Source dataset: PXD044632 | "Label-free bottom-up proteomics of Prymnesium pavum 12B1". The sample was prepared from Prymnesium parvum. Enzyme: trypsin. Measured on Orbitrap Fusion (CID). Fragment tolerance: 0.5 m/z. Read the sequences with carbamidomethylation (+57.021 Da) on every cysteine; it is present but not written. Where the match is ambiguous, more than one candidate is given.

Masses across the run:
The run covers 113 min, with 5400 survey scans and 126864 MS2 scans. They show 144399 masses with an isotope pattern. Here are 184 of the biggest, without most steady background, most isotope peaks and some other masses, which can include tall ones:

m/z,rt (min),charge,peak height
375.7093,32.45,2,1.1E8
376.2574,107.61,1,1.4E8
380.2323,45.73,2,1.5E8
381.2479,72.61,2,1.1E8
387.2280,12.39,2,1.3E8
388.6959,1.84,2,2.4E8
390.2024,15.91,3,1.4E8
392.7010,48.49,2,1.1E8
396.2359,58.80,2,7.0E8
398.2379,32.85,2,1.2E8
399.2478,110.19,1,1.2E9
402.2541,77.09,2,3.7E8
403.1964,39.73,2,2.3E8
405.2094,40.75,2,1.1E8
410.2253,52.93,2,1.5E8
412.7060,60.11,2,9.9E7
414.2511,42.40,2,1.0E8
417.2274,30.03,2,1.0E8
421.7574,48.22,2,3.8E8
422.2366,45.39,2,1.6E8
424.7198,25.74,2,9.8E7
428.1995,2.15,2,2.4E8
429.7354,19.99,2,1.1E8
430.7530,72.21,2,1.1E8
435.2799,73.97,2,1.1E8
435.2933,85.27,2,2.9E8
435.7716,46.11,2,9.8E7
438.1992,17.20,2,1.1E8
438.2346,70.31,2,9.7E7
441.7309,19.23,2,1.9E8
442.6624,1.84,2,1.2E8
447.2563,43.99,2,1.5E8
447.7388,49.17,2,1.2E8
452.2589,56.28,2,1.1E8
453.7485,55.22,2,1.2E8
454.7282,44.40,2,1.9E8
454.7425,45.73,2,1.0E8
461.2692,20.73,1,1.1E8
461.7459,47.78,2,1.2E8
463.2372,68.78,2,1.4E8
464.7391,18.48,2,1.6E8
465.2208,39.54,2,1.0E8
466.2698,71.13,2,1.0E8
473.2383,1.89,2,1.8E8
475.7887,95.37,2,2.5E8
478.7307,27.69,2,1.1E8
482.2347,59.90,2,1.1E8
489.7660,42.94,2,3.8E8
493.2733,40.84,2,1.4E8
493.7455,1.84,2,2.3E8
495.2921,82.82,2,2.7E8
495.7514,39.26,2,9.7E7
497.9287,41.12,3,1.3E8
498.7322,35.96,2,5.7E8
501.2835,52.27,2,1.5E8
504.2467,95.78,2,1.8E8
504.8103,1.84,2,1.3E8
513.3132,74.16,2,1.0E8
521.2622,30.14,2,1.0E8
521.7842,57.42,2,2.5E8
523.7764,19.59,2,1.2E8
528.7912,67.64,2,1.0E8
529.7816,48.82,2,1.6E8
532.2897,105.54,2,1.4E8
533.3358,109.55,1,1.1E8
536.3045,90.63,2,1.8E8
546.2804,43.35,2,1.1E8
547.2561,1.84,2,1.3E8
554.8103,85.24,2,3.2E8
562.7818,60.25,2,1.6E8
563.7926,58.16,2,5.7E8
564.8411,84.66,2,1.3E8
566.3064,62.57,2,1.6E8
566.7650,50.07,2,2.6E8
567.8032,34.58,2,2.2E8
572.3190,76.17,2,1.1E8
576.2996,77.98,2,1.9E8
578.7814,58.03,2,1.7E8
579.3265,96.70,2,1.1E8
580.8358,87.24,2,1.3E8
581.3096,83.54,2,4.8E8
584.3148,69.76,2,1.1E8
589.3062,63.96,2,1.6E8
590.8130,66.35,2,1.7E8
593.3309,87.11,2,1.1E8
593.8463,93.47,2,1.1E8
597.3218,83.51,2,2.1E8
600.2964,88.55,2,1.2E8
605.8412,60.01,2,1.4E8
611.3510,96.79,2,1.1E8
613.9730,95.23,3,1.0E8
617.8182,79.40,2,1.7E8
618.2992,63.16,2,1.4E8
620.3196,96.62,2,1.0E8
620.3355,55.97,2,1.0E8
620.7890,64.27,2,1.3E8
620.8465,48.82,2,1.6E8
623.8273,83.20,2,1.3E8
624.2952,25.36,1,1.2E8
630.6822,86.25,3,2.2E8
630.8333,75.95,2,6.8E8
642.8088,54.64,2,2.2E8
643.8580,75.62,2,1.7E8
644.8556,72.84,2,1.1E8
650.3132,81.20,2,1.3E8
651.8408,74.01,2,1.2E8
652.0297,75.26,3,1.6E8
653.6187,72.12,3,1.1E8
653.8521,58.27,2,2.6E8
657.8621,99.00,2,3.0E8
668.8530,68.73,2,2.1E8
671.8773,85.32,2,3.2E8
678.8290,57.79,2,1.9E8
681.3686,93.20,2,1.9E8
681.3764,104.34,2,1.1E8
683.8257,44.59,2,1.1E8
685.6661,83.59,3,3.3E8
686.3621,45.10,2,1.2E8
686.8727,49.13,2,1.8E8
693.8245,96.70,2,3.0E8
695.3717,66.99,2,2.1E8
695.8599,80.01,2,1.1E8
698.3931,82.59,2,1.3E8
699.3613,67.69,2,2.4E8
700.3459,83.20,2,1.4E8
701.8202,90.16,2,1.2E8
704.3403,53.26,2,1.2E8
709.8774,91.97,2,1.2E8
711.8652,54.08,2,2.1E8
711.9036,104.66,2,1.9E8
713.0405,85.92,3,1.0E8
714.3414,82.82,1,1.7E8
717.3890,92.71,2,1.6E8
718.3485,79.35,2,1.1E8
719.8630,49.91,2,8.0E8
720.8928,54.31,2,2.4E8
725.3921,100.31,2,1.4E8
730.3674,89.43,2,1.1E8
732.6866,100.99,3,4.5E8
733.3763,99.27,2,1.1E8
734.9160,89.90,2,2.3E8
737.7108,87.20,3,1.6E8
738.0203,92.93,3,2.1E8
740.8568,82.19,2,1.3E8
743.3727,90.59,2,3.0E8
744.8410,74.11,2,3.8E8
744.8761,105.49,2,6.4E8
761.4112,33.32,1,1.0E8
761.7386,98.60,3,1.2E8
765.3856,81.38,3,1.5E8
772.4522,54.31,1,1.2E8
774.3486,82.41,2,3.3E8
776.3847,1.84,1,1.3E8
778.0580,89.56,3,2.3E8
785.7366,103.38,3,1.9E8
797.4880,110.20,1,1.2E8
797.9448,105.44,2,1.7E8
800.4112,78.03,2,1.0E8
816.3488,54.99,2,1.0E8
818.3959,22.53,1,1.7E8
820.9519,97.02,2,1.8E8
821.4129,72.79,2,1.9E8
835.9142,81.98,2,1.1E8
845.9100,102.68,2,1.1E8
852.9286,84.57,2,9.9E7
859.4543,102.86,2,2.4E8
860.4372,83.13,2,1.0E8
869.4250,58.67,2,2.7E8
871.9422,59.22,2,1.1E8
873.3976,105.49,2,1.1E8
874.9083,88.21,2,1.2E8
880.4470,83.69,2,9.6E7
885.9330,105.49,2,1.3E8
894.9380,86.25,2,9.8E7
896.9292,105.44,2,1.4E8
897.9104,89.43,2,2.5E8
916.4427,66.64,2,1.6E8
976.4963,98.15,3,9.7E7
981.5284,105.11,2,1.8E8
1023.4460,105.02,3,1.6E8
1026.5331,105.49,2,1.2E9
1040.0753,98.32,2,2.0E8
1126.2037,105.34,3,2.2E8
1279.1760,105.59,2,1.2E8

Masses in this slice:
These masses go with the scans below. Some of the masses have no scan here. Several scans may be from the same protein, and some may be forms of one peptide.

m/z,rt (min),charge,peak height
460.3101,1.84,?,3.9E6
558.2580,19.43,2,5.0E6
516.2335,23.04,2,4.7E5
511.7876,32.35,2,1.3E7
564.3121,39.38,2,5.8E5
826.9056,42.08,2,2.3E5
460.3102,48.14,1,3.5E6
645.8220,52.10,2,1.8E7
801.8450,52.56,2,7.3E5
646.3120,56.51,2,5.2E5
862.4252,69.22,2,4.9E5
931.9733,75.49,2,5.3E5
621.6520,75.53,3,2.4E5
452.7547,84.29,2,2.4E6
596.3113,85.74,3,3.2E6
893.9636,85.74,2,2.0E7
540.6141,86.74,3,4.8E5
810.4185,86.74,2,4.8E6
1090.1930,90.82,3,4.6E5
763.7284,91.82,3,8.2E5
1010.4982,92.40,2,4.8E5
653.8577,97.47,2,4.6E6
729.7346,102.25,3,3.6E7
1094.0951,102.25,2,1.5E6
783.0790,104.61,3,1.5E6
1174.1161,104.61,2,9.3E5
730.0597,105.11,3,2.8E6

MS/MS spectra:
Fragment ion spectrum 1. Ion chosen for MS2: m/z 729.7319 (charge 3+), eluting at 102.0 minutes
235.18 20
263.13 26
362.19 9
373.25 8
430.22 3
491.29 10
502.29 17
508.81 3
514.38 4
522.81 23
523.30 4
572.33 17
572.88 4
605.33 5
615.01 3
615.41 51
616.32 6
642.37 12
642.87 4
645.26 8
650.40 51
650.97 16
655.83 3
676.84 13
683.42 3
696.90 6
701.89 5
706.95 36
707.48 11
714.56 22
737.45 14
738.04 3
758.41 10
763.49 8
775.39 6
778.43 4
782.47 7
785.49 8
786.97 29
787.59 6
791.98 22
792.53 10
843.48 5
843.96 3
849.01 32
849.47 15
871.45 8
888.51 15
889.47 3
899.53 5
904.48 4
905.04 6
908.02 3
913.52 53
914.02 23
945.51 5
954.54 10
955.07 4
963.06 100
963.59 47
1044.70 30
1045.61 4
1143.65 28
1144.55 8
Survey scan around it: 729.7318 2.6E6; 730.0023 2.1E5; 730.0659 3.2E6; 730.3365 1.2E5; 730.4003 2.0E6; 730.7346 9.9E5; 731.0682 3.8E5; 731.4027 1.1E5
Putative peptide: VYVENGLLRPFNAVIETPR
Confidence: 0.99
Peak labels: [(373.25, "y3"), (502.29, "y4"), (615.41, "y5"), (714.56, "y6"), (785.49, "y7"), (899.53, "y8"), (1143.65, "y10"), (572.33, "y10^2"), (650.40, "y11^2"), (706.95, "y12^2"), (763.49, "y13^2"), (791.98, "y14^2"), (849.01, "y15^2"), (913.52, "y16^2"), (963.06, "y17^2"), (263.13, "b2"), (362.19, "b3"), (491.29, "b4"), (605.33, "b5"), (775.39, "b7"), (888.51, "b8"), (522.81, "b9^2"), (701.89, "b12^2"), (737.45, "b13^2"), (786.97, "b14^2"), (843.48, "b15^2"), (908.02, "b16^2"), (904.48, "y16-H2O^2"), (758.41, "b7-NH3"), (871.45, "b8-NH3"), (235.18, "a2"), (645.26, "b6-NH3 or b11^2"), (1044.70, "y18^2 or b9"), (616.32, "y5 iso1"), (889.47, "b8 iso1"), (1144.55, "y10 iso1")]

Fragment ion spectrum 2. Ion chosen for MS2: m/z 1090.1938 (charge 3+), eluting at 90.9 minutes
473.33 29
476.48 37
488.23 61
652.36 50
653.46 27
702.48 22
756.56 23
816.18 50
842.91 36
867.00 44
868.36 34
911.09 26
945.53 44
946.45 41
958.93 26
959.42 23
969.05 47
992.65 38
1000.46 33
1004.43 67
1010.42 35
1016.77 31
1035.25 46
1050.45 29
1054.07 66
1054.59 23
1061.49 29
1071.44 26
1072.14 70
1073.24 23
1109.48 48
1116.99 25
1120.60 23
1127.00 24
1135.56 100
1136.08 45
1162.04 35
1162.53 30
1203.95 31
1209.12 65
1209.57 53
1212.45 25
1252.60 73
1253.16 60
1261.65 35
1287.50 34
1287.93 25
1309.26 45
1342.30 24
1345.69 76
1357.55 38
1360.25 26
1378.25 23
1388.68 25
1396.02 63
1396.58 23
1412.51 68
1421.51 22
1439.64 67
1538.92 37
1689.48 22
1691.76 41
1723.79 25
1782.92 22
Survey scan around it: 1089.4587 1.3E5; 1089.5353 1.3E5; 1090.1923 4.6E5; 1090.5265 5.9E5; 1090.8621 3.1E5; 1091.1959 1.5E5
Putative peptide: MGTTSTGESFYVAPVAVASSTDPVSHNVVTTR
Confidence: 0.90
Peak labels: [(476.48, "y4"), (1109.48, "y10"), (1412.51, "y13"), (969.05, "y19^2"), (1004.43, "y20^2"), (1054.07, "y21^2"), (1135.56, "y22^2"), (1209.12, "y23^2"), (1252.60, "y24^2"), (1345.69, "y26^2"), (1396.02, "y27^2"), (1439.64, "y28^2"), (1162.53, "b11"), (1261.65, "b12"), (1723.79, "y17-NH3"), (1071.44, "b22-H2O^2")]

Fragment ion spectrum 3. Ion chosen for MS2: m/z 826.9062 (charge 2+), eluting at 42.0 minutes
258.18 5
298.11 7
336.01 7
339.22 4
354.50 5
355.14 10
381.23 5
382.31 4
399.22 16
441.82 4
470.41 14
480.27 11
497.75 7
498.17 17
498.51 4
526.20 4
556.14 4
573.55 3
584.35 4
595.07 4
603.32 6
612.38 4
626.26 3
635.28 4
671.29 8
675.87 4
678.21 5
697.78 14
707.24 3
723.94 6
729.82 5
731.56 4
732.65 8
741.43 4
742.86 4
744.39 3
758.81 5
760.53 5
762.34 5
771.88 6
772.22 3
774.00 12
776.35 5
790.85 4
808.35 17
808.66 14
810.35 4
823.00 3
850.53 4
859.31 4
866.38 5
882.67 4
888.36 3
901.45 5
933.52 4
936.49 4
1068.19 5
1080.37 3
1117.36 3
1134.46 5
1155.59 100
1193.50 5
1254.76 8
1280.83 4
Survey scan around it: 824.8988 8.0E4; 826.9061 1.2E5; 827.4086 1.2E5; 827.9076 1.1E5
Putative peptide: TPEAVPAQGASAAEEPK
Confidence: 0.90
Peak labels: [(731.56, "y7"), (859.31, "y9"), (1155.59, "y12"), (1254.76, "y13"), (399.22, "b4"), (498.17, "b5"), (1280.83, "b14"), (355.14, "y3-H2O"), (626.26, "y6-H2O"), (381.23, "b4-H2O"), (480.27, "b5-H2O"), (470.41, "a5")]

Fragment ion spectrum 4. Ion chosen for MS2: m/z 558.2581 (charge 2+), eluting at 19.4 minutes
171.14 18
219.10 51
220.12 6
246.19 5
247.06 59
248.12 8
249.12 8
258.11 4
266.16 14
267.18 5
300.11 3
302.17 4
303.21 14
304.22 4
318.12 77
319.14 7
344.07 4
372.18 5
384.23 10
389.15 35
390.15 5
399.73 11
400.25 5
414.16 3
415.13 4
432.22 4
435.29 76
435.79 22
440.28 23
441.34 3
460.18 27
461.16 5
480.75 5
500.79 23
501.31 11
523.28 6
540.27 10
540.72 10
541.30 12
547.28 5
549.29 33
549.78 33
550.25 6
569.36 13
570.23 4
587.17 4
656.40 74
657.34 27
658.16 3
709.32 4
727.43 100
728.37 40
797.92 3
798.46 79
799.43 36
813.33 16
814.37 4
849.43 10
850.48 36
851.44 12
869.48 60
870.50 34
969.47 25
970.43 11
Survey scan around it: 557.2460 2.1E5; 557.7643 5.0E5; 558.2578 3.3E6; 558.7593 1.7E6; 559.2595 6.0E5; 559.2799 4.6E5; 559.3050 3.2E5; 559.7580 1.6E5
Putative peptide: DMAAASEHGVK
Confidence: 0.99
Peak labels: [(246.19, "y2"), (303.21, "y3"), (440.28, "y4"), (569.36, "y5"), (656.40, "y6"), (727.43, "y7"), (798.46, "y8"), (399.73, "y8^2"), (869.48, "y9"), (435.29, "y9^2"), (500.79, "y10^2"), (247.06, "b2"), (318.12, "b3"), (389.15, "b4"), (460.18, "b5"), (547.28, "b6"), (813.33, "b8"), (969.47, "b10"), (709.32, "y7-H2O"), (300.11, "b3-H2O"), (372.18, "b4-NH3"), (219.10, "a2"), (432.22, "a5"), (549.29, "parent-H2O^2"), (390.15, "b4 iso1"), (441.34, "y4 iso1"), (461.16, "b5 iso1"), (570.23, "y5 iso1"), (657.34, "y6 iso1"), (728.37, "y7 iso1"), (799.43, "y8 iso1"), (814.37, "b8 iso1"), (870.50, "y9 iso1"), (970.43, "b10 iso1")]

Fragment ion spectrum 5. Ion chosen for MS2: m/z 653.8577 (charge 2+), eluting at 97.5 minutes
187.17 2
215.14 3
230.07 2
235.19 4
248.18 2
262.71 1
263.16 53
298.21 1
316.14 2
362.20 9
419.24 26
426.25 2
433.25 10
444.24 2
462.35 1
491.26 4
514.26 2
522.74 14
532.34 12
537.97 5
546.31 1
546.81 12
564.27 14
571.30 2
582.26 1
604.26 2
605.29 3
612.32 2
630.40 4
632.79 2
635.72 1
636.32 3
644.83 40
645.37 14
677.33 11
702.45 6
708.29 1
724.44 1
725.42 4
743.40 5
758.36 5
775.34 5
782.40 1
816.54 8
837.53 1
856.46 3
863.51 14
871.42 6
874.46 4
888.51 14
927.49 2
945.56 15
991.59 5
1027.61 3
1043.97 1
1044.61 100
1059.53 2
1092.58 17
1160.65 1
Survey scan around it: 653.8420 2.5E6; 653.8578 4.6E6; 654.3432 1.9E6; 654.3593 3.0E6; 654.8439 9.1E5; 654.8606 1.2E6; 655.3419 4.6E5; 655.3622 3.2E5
Relative to scan 1, the neutral mass is about 880.47 Da lighter. Shared peaks include that scan's b3, b4, b5, b7 and b8.
Putative peptide: VYVENGLLRPF
Confidence: 0.99
Peak labels: [(419.24, "y3"), (532.34, "y4"), (702.45, "y6"), (816.54, "y7"), (945.56, "y8"), (1044.61, "y9"), (362.20, "b3"), (491.26, "b4"), (605.29, "b5"), (775.34, "b7"), (888.51, "b8"), (927.49, "y8-H2O"), (758.36, "b7-NH3"), (871.42, "b8-NH3"), (235.19, "a2"), (263.16, "y2 or b2"), (522.74, "y9^2 or b9^2"), (644.83, "parent-H2O^2")]

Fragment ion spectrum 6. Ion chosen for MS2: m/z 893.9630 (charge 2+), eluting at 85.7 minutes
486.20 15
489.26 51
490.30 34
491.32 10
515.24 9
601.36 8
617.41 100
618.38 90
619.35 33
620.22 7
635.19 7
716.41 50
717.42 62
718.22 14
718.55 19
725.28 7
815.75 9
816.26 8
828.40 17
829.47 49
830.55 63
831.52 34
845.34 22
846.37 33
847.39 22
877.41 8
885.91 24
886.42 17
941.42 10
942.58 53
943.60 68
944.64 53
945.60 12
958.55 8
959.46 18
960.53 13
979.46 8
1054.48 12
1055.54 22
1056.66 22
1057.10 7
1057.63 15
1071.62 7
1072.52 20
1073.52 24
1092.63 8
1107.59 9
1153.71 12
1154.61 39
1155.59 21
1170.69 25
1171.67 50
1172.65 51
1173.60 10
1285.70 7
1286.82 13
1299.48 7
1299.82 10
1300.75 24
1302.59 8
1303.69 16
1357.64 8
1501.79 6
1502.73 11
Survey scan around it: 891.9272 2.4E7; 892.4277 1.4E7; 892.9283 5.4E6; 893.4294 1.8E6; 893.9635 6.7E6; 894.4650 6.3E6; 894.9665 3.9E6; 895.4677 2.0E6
Putative peptide: SAQDTDNILLVQGGSLR
Confidence: 0.90
Peak labels: [(489.26, "y5"), (617.41, "y6"), (716.41, "y7"), (829.47, "y8"), (942.58, "y9"), (1055.54, "y10"), (845.34, "b8"), (958.55, "b9"), (1071.62, "b10"), (1170.69, "b11"), (486.20, "b5-NH3"), (601.36, "b6-NH3"), (828.40, "b8-NH3"), (941.42, "b9-NH3"), (1054.48, "b10-NH3")]

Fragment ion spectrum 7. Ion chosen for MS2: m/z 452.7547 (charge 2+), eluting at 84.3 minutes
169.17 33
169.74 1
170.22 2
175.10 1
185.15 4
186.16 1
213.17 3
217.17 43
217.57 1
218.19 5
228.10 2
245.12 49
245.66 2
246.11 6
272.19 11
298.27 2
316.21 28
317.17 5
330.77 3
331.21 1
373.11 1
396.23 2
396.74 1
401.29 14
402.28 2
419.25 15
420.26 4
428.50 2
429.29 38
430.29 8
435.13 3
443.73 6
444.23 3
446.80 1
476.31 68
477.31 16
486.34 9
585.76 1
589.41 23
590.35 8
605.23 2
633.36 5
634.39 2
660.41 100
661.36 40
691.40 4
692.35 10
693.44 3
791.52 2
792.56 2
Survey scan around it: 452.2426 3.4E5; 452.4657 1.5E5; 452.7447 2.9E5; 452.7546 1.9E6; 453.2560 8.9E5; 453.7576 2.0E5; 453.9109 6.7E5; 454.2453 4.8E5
Putative peptide: LMALGFPR
Confidence: 0.99
Peak labels: [(272.19, "y2"), (419.25, "y3"), (476.31, "y4"), (589.41, "y5"), (660.41, "y6"), (330.77, "y6^2"), (791.52, "y7"), (396.23, "y7^2"), (245.12, "b2"), (316.21, "b3"), (429.29, "b4"), (486.34, "b5"), (633.36, "b6"), (228.10, "b2-NH3"), (217.17, "a2"), (401.29, "y3-H2O or a4"), (420.26, "y3 iso1"), (430.29, "b4 iso1"), (477.31, "y4 iso1"), (590.35, "y5 iso1"), (634.39, "b6 iso1"), (661.36, "y6 iso1")]

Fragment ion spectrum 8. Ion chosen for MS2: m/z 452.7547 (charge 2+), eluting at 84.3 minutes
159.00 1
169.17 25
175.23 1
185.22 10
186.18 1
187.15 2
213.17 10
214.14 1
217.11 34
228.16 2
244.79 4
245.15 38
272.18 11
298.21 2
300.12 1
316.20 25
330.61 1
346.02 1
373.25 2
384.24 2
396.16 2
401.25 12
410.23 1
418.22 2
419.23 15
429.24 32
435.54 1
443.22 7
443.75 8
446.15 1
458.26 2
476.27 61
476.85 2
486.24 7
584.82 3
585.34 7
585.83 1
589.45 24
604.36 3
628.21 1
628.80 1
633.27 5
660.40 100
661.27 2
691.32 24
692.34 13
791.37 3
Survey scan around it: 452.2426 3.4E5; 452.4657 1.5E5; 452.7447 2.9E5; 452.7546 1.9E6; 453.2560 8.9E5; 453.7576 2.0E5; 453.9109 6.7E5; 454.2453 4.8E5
Same precursor as scan 7 and at about the same time. Shared peaks include that scan's b5, b6, y2, y3, y4, y5, y6 and y7.
Putative peptide: LMALGFPR
Confidence: 0.99
Peak labels: [(272.18, "y2"), (419.23, "y3"), (476.27, "y4"), (589.45, "y5"), (660.40, "y6"), (791.37, "y7"), (245.15, "b2"), (316.20, "b3"), (429.24, "b4"), (486.24, "b5"), (633.27, "b6"), (217.11, "a2"), (401.25, "y3-H2O or a4"), (443.75, "parent-H2O^2"), (661.27, "y6 iso1")]

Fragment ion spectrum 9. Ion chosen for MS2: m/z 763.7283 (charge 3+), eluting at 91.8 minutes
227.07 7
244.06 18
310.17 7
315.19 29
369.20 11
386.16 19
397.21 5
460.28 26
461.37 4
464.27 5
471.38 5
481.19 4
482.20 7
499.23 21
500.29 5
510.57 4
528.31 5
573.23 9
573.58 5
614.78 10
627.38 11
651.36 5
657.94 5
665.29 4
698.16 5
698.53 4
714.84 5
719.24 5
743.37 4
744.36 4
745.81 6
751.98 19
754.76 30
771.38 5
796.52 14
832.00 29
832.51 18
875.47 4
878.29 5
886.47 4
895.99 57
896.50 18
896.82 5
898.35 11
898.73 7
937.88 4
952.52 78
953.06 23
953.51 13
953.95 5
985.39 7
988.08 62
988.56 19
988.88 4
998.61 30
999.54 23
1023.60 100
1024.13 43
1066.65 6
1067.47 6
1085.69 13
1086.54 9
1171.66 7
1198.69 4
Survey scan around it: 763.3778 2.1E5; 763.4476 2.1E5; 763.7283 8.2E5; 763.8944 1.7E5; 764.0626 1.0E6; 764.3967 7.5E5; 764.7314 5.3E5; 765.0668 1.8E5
Putative peptide: DQAALQAYVTGLQTSDPNKLR
Confidence: 0.99
Peak labels: [(627.38, "y5"), (1171.66, "y10"), (614.78, "y11^2"), (665.29, "y12^2"), (714.84, "y13^2"), (796.52, "y14^2"), (895.99, "y16^2"), (952.52, "y17^2"), (988.08, "y18^2"), (1023.60, "y19^2"), (244.06, "b2"), (315.19, "b3"), (386.16, "b4"), (499.23, "b5"), (227.07, "b2-NH3"), (369.20, "b4-NH3"), (481.19, "b5-H2O"), (482.20, "b5-NH3"), (832.00, "b16^2 or y15^2"), (500.29, "b5 iso1")]

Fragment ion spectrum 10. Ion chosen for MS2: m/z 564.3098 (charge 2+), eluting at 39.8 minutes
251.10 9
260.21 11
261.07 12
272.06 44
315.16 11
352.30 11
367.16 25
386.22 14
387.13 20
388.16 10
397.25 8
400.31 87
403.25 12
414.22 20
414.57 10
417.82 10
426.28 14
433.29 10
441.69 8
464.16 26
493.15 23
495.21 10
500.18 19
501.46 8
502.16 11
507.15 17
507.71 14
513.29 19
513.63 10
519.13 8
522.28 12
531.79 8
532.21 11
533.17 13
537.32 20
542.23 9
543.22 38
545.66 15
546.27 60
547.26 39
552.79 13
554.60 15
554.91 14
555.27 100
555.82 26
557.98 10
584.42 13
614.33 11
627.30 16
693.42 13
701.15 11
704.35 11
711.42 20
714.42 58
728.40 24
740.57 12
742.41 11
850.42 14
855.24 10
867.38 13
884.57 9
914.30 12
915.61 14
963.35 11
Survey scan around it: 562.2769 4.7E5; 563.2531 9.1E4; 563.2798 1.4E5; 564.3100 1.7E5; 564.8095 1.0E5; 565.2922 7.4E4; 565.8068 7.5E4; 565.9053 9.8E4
Putative peptide: LSNVSNLPQR
Confidence: 0.99
Peak labels: [(400.31, "y3"), (513.29, "y4"), (627.30, "y5"), (714.42, "y6"), (315.16, "b3"), (414.22, "b4"), (728.40, "b7"), (397.25, "b4-NH3"), (386.22, "a4"), (555.27, "parent-H2O^2")]

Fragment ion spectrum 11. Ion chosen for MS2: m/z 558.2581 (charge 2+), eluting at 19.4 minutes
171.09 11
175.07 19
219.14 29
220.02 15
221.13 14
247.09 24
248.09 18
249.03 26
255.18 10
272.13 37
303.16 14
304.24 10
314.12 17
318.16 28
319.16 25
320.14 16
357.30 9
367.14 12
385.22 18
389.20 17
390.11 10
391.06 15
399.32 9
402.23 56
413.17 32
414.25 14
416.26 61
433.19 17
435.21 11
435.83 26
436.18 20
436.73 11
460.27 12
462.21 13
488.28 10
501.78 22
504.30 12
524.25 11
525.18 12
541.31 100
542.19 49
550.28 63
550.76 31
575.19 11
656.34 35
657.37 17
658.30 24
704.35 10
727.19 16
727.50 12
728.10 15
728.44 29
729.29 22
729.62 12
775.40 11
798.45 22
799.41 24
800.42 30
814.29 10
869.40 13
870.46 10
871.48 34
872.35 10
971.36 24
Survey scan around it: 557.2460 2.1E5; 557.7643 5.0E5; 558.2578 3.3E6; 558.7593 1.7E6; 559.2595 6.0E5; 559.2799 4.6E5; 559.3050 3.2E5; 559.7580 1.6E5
The same precursor as scan 4 and at about the same time. The peaks in common include that scan's b3, b4, b5, y3, y6, y7, y8 and y9.
Putative peptide: DMAAASEHGVK
Confidence: 0.99
Peak labels: [(303.16, "y3"), (656.34, "y6"), (727.50, "y7"), (798.45, "y8"), (869.40, "y9"), (247.09, "b2"), (318.16, "b3"), (389.20, "b4"), (460.27, "b5"), (658.30, "b7-H2O"), (219.14, "a2"), (657.37, "y6 iso1")]

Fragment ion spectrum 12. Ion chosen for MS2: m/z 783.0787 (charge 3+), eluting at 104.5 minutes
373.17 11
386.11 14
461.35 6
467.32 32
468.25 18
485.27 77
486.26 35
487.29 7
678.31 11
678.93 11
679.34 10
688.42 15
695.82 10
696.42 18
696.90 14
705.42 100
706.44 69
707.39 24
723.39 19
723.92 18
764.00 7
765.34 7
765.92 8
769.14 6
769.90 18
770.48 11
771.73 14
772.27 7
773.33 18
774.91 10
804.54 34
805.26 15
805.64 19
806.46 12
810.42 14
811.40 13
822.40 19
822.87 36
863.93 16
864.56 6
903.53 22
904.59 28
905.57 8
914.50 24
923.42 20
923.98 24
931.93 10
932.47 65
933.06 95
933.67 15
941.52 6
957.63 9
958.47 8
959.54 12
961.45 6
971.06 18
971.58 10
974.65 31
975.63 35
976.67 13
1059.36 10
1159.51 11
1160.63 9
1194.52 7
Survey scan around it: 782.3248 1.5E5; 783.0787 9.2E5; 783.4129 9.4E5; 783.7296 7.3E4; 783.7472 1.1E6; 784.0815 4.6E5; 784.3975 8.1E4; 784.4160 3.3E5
Putative peptide: VVNTAPVEFPM[+15.9949]TAAVVPFTVNK
Confidence: 0.90
Peak labels: [(461.35, "y4"), (705.42, "y6"), (804.54, "y7"), (903.53, "y8"), (974.65, "y9"), (695.82, "y13^2"), (769.90, "y14^2"), (932.47, "y17^2"), (485.27, "b5"), (810.42, "b8"), (772.27, "b15^2"), (822.40, "b16^2"), (688.42, "y6-NH3"), (467.32, "b5-H2O"), (678.31, "b13-H2O^2"), (957.63, "b9 or y9-NH3")]

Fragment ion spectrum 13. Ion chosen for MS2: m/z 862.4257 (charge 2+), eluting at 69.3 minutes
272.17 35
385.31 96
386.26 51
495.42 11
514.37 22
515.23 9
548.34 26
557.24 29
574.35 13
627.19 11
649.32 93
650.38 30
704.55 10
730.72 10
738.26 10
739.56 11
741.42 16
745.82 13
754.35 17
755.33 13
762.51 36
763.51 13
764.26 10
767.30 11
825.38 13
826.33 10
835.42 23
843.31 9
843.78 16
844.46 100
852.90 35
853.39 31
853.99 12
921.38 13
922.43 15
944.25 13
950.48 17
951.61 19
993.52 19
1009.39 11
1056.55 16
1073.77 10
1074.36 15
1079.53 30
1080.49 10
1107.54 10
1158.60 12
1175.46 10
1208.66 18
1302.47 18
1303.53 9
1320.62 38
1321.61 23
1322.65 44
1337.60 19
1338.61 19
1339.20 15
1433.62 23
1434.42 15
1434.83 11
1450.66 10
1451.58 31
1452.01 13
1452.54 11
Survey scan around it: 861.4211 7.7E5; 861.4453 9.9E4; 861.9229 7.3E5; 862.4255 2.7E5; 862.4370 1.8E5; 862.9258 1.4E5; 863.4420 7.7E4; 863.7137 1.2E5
Putative peptide: no confident match

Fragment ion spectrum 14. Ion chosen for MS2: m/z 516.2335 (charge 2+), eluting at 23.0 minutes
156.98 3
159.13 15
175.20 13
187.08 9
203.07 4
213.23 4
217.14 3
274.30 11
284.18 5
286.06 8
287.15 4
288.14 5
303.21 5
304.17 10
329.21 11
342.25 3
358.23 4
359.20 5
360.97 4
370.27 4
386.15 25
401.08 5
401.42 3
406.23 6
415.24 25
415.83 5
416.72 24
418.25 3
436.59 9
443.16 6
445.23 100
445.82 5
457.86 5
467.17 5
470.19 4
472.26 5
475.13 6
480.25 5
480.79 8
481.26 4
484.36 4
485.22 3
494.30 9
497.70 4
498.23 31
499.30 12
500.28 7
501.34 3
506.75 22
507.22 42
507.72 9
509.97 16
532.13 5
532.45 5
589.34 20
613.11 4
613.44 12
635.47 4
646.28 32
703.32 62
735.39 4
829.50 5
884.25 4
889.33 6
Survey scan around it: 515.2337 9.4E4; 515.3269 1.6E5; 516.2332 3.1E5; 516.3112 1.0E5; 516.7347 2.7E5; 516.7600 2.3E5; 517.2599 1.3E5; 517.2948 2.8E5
Putative peptide: AAWGGGGGGGER
Confidence: 0.99
Peak labels: [(175.20, "y1"), (304.17, "y2"), (418.25, "y4"), (589.34, "y7"), (646.28, "y8"), (703.32, "y9"), (889.33, "y10"), (445.23, "y10^2"), (480.79, "y11^2"), (329.21, "b3"), (386.15, "b4"), (443.16, "b5"), (500.28, "b6"), (358.23, "a4"), (415.24, "a5"), (507.22, "parent-H2O^2"), (159.13, "imm(W)")]

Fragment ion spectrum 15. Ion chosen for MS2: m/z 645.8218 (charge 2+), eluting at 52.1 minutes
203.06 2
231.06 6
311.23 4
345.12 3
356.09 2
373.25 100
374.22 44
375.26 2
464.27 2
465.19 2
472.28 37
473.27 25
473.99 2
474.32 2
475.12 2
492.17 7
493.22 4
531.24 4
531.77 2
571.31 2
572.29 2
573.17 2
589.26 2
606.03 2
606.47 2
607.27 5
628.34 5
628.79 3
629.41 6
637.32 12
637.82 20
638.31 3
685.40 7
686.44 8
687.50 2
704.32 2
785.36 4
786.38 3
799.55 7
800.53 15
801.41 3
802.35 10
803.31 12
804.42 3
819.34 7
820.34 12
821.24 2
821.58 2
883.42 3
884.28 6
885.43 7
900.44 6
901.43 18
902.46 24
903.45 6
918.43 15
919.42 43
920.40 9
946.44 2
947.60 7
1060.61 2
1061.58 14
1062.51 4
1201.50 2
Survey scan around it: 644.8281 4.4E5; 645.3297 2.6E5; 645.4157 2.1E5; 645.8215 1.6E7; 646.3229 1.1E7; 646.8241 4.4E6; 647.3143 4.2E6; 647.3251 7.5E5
Putative peptide: TENFNGGVVPTR
Confidence: 0.99
Peak labels: [(373.25, "y3"), (472.28, "y4"), (571.31, "y5"), (628.34, "y6"), (685.40, "y7"), (799.55, "y8"), (231.06, "b2"), (345.12, "b3"), (492.17, "b4"), (819.34, "b8"), (918.43, "b9"), (589.26, "b5-NH3"), (802.35, "b8-NH3"), (900.44, "b9-H2O"), (901.43, "b9-NH3"), (203.06, "a2"), (464.27, "a4")]

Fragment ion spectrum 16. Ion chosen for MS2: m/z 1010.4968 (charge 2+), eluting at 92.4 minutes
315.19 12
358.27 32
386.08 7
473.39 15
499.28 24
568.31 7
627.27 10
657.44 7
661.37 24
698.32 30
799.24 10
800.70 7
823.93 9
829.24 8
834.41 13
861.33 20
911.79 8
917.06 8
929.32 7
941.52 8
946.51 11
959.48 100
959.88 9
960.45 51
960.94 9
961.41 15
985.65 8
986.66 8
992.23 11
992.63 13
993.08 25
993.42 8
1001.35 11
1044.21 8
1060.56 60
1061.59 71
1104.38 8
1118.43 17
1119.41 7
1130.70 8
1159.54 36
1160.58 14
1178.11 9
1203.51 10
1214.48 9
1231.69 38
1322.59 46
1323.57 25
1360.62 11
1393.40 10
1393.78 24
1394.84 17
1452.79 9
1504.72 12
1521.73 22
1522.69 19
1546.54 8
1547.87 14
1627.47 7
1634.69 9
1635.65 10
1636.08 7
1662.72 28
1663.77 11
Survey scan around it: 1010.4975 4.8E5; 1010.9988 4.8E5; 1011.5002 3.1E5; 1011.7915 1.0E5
Relative to scan 9, this peptide measures about 269.18 Da lighter. Recurring here: that scan's b3, b4 and b5. Moved by the same mass: scan 9's y5 to 358.27 (y3 here).
Putative peptide: DQAALQAYVTGLQTSDPNK
Confidence: 0.99
Peak labels: [(358.27, "y3"), (473.39, "y4"), (661.37, "y6"), (959.48, "y9"), (1060.56, "y10"), (1159.54, "y11"), (1322.59, "y12"), (1393.78, "y13"), (1521.73, "y14"), (315.19, "b3"), (386.08, "b4"), (499.28, "b5"), (627.27, "b6"), (698.32, "b7"), (861.33, "b8"), (1061.59, "b10"), (1118.43, "b11"), (1231.69, "b12"), (1547.87, "b15"), (1662.72, "b16"), (941.52, "y9-H2O"), (1504.72, "y14-NH3"), (1001.35, "parent-H2O^2"), (1119.41, "b11 iso1"), (1160.58, "y11 iso1"), (1323.57, "y12 iso1"), (1394.84, "y13 iso1"), (1522.69, "y14 iso1"), (1663.77, "b16 iso1")]

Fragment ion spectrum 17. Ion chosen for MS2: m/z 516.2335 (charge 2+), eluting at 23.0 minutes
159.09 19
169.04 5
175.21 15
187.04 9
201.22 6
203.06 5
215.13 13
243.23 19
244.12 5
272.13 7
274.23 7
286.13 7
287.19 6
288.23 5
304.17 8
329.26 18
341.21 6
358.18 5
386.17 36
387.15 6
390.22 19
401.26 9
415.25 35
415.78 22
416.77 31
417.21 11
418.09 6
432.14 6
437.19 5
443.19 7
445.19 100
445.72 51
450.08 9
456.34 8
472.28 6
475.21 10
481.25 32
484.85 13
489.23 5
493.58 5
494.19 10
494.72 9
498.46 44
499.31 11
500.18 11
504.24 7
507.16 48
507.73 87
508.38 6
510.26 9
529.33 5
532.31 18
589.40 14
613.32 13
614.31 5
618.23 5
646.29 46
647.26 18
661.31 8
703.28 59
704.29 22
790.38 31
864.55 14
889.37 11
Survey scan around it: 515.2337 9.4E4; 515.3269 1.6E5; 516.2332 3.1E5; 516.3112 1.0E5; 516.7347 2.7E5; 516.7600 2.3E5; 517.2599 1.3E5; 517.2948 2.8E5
Same precursor as scan 14 and at about the same time. Shared peaks include scan 14's b6, y1, y2, y7, y8, y9, y10 and y10^2.
Putative peptide: AAWGGGGGGGER
Confidence: 0.99
Peak labels: [(175.21, "y1"), (304.17, "y2"), (475.21, "y5"), (532.31, "y6"), (589.40, "y7"), (646.29, "y8"), (703.28, "y9"), (889.37, "y10"), (445.19, "y10^2"), (329.26, "b3"), (386.17, "b4"), (443.19, "b5"), (500.18, "b6"), (401.26, "y4-NH3"), (358.18, "a4"), (415.25, "a5"), (529.33, "a7"), (507.73, "parent-H2O^2"), (159.09, "imm(W)"), (387.15, "b4 iso1"), (647.26, "y8 iso1"), (704.29, "y9 iso1")]

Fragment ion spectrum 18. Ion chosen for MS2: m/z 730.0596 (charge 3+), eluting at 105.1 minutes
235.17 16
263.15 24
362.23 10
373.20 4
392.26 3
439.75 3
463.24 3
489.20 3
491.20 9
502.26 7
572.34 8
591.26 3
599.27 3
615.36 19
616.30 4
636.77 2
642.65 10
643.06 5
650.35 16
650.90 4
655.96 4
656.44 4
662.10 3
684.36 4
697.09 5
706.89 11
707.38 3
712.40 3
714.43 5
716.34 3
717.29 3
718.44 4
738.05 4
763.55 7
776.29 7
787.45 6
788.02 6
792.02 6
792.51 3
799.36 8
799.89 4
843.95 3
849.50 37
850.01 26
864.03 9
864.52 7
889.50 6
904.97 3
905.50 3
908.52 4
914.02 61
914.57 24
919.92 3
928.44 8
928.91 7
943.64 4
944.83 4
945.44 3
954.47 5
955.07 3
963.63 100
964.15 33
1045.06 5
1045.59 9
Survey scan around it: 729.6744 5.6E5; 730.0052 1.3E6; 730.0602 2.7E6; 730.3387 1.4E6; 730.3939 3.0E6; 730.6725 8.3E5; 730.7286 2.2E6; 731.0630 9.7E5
Against scan 1, this peptide measures about 0.98 Da heavier. Recurring here: scan 1's y5, y6, y11^2, y12^2, y13^2, y14^2, y15^2 and y16^2.
Putative peptide: VYVEN[+0.9840]GLLRPFNAVIETPR
Confidence: 0.95
Peak labels: [(373.20, "y3"), (502.26, "y4"), (615.36, "y5"), (714.43, "y6"), (650.35, "y11^2"), (706.89, "y12^2"), (763.55, "y13^2"), (792.02, "y14^2"), (849.50, "y15^2"), (914.02, "y16^2"), (963.63, "y17^2"), (642.65, "y17^3"), (1045.06, "y18^2"), (263.15, "b2"), (362.23, "b3"), (491.20, "b4"), (889.50, "b8"), (1045.59, "b9"), (738.05, "b13^2"), (787.45, "b14^2"), (843.95, "b15^2"), (908.52, "b16^2"), (235.17, "a2"), (616.30, "y5 iso1")]

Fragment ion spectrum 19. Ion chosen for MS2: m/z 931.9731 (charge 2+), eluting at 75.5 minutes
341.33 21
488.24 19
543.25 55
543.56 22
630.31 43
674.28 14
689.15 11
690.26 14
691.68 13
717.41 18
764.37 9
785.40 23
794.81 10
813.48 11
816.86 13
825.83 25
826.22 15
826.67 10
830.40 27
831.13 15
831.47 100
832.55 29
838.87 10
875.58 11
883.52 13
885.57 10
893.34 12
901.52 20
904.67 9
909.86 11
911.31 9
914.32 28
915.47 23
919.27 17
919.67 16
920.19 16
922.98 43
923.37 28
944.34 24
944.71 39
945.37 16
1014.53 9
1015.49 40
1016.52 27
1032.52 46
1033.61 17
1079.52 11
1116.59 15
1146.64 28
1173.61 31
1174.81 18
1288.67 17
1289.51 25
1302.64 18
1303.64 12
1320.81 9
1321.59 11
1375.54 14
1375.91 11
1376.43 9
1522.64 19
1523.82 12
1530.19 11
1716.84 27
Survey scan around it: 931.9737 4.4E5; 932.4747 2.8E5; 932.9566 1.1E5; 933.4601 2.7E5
Putative peptide: LVQFSDGTAINSSPEAVK
Confidence: 0.99
Peak labels: [(543.25, "y5"), (630.31, "y6"), (717.41, "y7"), (831.47, "y8"), (944.71, "y9"), (1015.49, "y10"), (1116.59, "y11"), (1173.61, "y12"), (1288.67, "y13"), (1375.54, "y14"), (1522.64, "y15"), (825.83, "y16^2"), (875.58, "y17^2"), (341.33, "b3"), (488.24, "b4"), (690.26, "b6"), (919.27, "b9"), (1032.52, "b10"), (1146.64, "b11"), (1320.81, "b13"), (1716.84, "b17"), (813.48, "y8-H2O"), (830.40, "b8-H2O"), (901.52, "b9-H2O"), (1014.53, "b10-H2O"), (1302.64, "b13-H2O"), (922.98, "parent-H2O^2"), (832.55, "y8 iso1"), (1016.52, "y10 iso1"), (1033.61, "b10 iso1"), (1523.82, "y15 iso1")]

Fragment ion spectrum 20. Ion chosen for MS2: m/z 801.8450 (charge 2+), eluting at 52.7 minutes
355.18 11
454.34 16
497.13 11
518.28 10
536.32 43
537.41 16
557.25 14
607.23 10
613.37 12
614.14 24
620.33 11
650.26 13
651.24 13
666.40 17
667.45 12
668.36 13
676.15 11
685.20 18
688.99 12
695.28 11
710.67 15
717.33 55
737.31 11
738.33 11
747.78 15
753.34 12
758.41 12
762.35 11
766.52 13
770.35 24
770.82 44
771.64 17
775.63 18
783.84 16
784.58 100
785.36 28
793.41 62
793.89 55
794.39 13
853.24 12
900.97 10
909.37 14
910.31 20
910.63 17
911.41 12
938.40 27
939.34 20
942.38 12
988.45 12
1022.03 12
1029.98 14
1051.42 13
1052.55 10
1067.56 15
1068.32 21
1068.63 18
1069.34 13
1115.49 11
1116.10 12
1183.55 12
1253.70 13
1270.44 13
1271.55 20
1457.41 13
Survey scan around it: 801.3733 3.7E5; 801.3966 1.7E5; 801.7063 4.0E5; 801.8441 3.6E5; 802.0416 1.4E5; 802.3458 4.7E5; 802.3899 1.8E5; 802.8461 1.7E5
Putative peptide: GIYSDGTGSDNPYEK
Confidence: 0.90
Peak labels: [(650.26, "y5"), (909.37, "y8"), (518.28, "b5-H2O or y4-H2O"), (536.32, "y4 or b5"), (1067.56, "y10 or b11")]

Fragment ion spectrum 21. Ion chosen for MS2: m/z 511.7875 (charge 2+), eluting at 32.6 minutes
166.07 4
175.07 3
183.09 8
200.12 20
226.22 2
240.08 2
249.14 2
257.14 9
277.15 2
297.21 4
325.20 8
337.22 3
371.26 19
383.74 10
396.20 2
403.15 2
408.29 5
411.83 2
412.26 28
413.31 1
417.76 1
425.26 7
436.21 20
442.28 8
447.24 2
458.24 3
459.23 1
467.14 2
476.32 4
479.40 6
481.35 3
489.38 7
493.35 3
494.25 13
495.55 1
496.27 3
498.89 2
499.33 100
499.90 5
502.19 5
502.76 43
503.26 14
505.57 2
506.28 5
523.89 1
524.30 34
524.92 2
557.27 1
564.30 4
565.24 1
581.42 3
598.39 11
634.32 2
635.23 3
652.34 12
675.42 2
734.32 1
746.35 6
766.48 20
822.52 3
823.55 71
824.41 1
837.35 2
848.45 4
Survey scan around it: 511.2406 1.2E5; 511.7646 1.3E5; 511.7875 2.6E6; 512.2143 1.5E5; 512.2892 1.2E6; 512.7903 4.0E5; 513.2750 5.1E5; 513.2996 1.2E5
Putative peptide: AQGPAVGAPVR
Confidence: 0.99
Peak labels: [(175.07, "y1"), (371.26, "y3"), (442.28, "y4"), (499.33, "y5"), (598.39, "y6"), (766.48, "y8"), (383.74, "y8^2"), (823.55, "y9"), (412.26, "y9^2"), (476.32, "y10^2"), (200.12, "b2"), (257.14, "b3"), (524.30, "b6"), (652.34, "b8"), (848.45, "b10"), (183.09, "b2-NH3"), (337.22, "b4-NH3"), (408.29, "b5-NH3"), (506.28, "b6-H2O"), (564.30, "b7-NH3"), (634.32, "b8-H2O"), (496.27, "a6"), (502.76, "parent-H2O^2"), (565.24, "b7-NH3 iso1"), (824.41, "y9 iso1")]

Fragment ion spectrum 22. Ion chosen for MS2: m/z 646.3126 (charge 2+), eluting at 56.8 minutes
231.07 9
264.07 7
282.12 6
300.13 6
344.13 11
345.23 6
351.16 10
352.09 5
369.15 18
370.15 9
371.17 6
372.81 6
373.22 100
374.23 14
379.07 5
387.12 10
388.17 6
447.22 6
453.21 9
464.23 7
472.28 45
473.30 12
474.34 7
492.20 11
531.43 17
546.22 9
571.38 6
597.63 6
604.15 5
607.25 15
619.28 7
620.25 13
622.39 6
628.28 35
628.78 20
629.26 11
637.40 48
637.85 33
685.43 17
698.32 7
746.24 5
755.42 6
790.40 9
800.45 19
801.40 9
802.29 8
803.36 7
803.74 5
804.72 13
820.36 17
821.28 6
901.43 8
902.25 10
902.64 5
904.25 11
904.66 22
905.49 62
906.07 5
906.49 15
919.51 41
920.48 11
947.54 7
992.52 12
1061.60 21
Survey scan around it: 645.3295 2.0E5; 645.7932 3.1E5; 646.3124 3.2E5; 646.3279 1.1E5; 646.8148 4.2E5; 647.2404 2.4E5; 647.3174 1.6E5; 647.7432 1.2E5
Compared with scan 15, the neutral mass is about 0.98 Da heavier. Recurring here: scan 15's b2, b4, y3, y4, y5, y6 and y7.
Putative peptide: TENFN[+0.9840]GGVVPTR
Confidence: 0.99
Peak labels: [(373.22, "y3"), (472.28, "y4"), (571.38, "y5"), (628.28, "y6"), (685.43, "y7"), (800.45, "y8"), (947.54, "y9"), (1061.60, "y10"), (531.43, "y10^2"), (231.07, "b2"), (492.20, "b4"), (607.25, "b5"), (820.36, "b8"), (919.51, "b9"), (901.43, "b9-H2O"), (464.23, "a4"), (637.40, "parent-H2O^2"), (374.23, "y3 iso1"), (473.30, "y4 iso1"), (801.40, "y8 iso1"), (821.28, "b8 iso1"), (920.48, "b9 iso1")]

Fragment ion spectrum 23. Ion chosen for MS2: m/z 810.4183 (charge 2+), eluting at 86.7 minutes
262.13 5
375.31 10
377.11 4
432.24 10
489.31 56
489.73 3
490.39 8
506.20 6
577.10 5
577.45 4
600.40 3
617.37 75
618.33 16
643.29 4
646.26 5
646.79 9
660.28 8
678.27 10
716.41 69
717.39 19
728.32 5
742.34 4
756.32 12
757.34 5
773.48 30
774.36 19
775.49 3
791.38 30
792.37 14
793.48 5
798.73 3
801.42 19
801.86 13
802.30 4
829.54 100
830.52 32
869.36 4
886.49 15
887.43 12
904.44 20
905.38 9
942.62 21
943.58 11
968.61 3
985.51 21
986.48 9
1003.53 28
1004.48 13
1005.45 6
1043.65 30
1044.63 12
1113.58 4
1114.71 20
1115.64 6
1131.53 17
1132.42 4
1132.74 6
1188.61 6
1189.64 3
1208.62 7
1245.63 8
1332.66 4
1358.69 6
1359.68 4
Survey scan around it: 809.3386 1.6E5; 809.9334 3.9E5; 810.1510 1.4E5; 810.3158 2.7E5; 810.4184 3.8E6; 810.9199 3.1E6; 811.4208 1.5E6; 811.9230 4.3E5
Putative peptide: FNDEATILVQGGSLR
Confidence: 0.99
Peak labels: [(375.31, "y3"), (432.24, "y4"), (489.31, "y5"), (617.37, "y6"), (716.41, "y7"), (829.54, "y8"), (942.62, "y9"), (1043.65, "y10"), (1114.71, "y11"), (1358.69, "y13"), (262.13, "b2"), (377.11, "b3"), (506.20, "b4"), (577.10, "b5"), (678.27, "b6"), (791.38, "b7"), (904.44, "b8"), (1003.53, "b9"), (1131.53, "b10"), (1188.61, "b11"), (1245.63, "b12"), (1332.66, "b13"), (600.40, "y6-NH3"), (660.28, "b6-H2O"), (886.49, "b8-H2O"), (985.51, "b9-H2O"), (1113.58, "b10-H2O"), (801.42, "parent-H2O^2"), (618.33, "y6 iso1"), (717.39, "y7 iso1"), (792.37, "b7 iso1"), (830.52, "y8 iso1"), (905.38, "b8 iso1"), (943.58, "y9 iso1"), (1004.48, "b9 iso1"), (1044.63, "y10 iso1"), (1115.64, "y11 iso1"), (1132.42, "b10 iso1"), (1189.64, "b11 iso1"), (1359.68, "y13 iso1")]

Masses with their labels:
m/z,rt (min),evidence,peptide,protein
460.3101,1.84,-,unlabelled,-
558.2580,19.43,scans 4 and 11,DMAAASEHGVK,UV excision repair protein RAD23 (A0AB34K5L8)
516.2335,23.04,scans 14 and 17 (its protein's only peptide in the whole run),AAWGGGGGGGER,Endonuclease/exonuclease/phosphatase domain-containing protein (A0AB34IG25) (rests on one peptide)
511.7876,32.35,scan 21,AQGPAVGAPVR,Uncharacterized protein (A0AB34J7X5)
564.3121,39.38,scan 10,LSNVSNLPQR,Uncharacterized protein (A0AB34ICA1)
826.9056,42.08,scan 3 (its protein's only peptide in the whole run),TPEAVPAQGASAAEEPK,PH domain-containing protein (A0AB34J6J6) (rests on one peptide)
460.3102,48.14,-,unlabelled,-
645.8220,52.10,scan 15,TENFNGGVVPTR,Uncharacterized protein (A0AB34J7X5)
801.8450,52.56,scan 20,GIYSDGTGSDNPYEK,Anti-proliferative protein domain-containing protein (A0AB34JLU6)
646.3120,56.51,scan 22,TENFN[+0.9840]GGVVPTR,Uncharacterized protein (A0AB34J7X5)
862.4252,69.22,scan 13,unlabelled,-
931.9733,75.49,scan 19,LVQFSDGTAINSSPEAVK,Uncharacterized protein (A0AB34ICA1)
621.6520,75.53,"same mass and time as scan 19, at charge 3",LVQFSDGTAINSSPEAVK,Uncharacterized protein (A0AB34ICA1)
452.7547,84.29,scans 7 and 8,LMALGFPR,UV excision repair protein RAD23 (A0AB34K5L8)
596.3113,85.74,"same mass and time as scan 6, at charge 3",SAQDTDNILLVQGGSLR,Uncharacterized protein (A0AB34J7X5)
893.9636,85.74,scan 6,SAQDTDNILLVQGGSLR,Uncharacterized protein (A0AB34J7X5)
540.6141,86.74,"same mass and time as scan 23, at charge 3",FNDEATILVQGGSLR,a variant or close relative of Uncharacterized protein (A0AB34J7X5)
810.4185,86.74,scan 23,FNDEATILVQGGSLR,a variant or close relative of Uncharacterized protein (A0AB34J7X5)
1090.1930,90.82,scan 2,MGTTSTGESFYVAPVAVASSTDPVSHNVVTTR,Uncharacterized protein (A0AB34ICA1)
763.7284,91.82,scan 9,DQAALQAYVTGLQTSDPNKLR,UV excision repair protein RAD23 (A0AB34K5L8)
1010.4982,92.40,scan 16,DQAALQAYVTGLQTSDPNK,UV excision repair protein RAD23 (A0AB34K5L8)
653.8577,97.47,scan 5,VYVENGLLRPF,Uncharacterized protein (A0AB34J7X5)
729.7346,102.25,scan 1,VYVENGLLRPFNAVIETPR,Uncharacterized protein (A0AB34J7X5)
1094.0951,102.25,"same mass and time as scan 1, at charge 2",VYVENGLLRPFNAVIETPR,Uncharacterized protein (A0AB34J7X5)
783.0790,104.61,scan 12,VVNTAPVEFPM[+15.9949]TAAVVPFTVNK,Uncharacterized protein (A0AB34J7X5)
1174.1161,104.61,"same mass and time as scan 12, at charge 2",VVNTAPVEFPM[+15.9949]TAAVVPFTVNK,Uncharacterized protein (A0AB34J7X5)
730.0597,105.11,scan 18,VYVEN[+0.9840]GLLRPFNAVIETPR,Uncharacterized protein (A0AB34J7X5)

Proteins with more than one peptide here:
- Scans 1, 5, 6, 12, 15, 18, 21, 22 and 23: 7 peptides of Uncharacterized protein (AB1Y20_003877, A0AB34J7X5) or of its close relatives.
- Scans 2, 10 and 19: 3 peptides of Uncharacterized protein (AB1Y20_016854, A0AB34ICA1). These scans cover residues 931-962, 977-994 and 1562-1571 of its 1716 residues.
- Scans 4, 7, 8, 9, 11 and 16: 4 peptides of UV excision repair protein RAD23 (AB1Y20_000544, A0AB34K5L8). These scans cover residues 28-38, 206-226 and 370-377 of its 403 residues.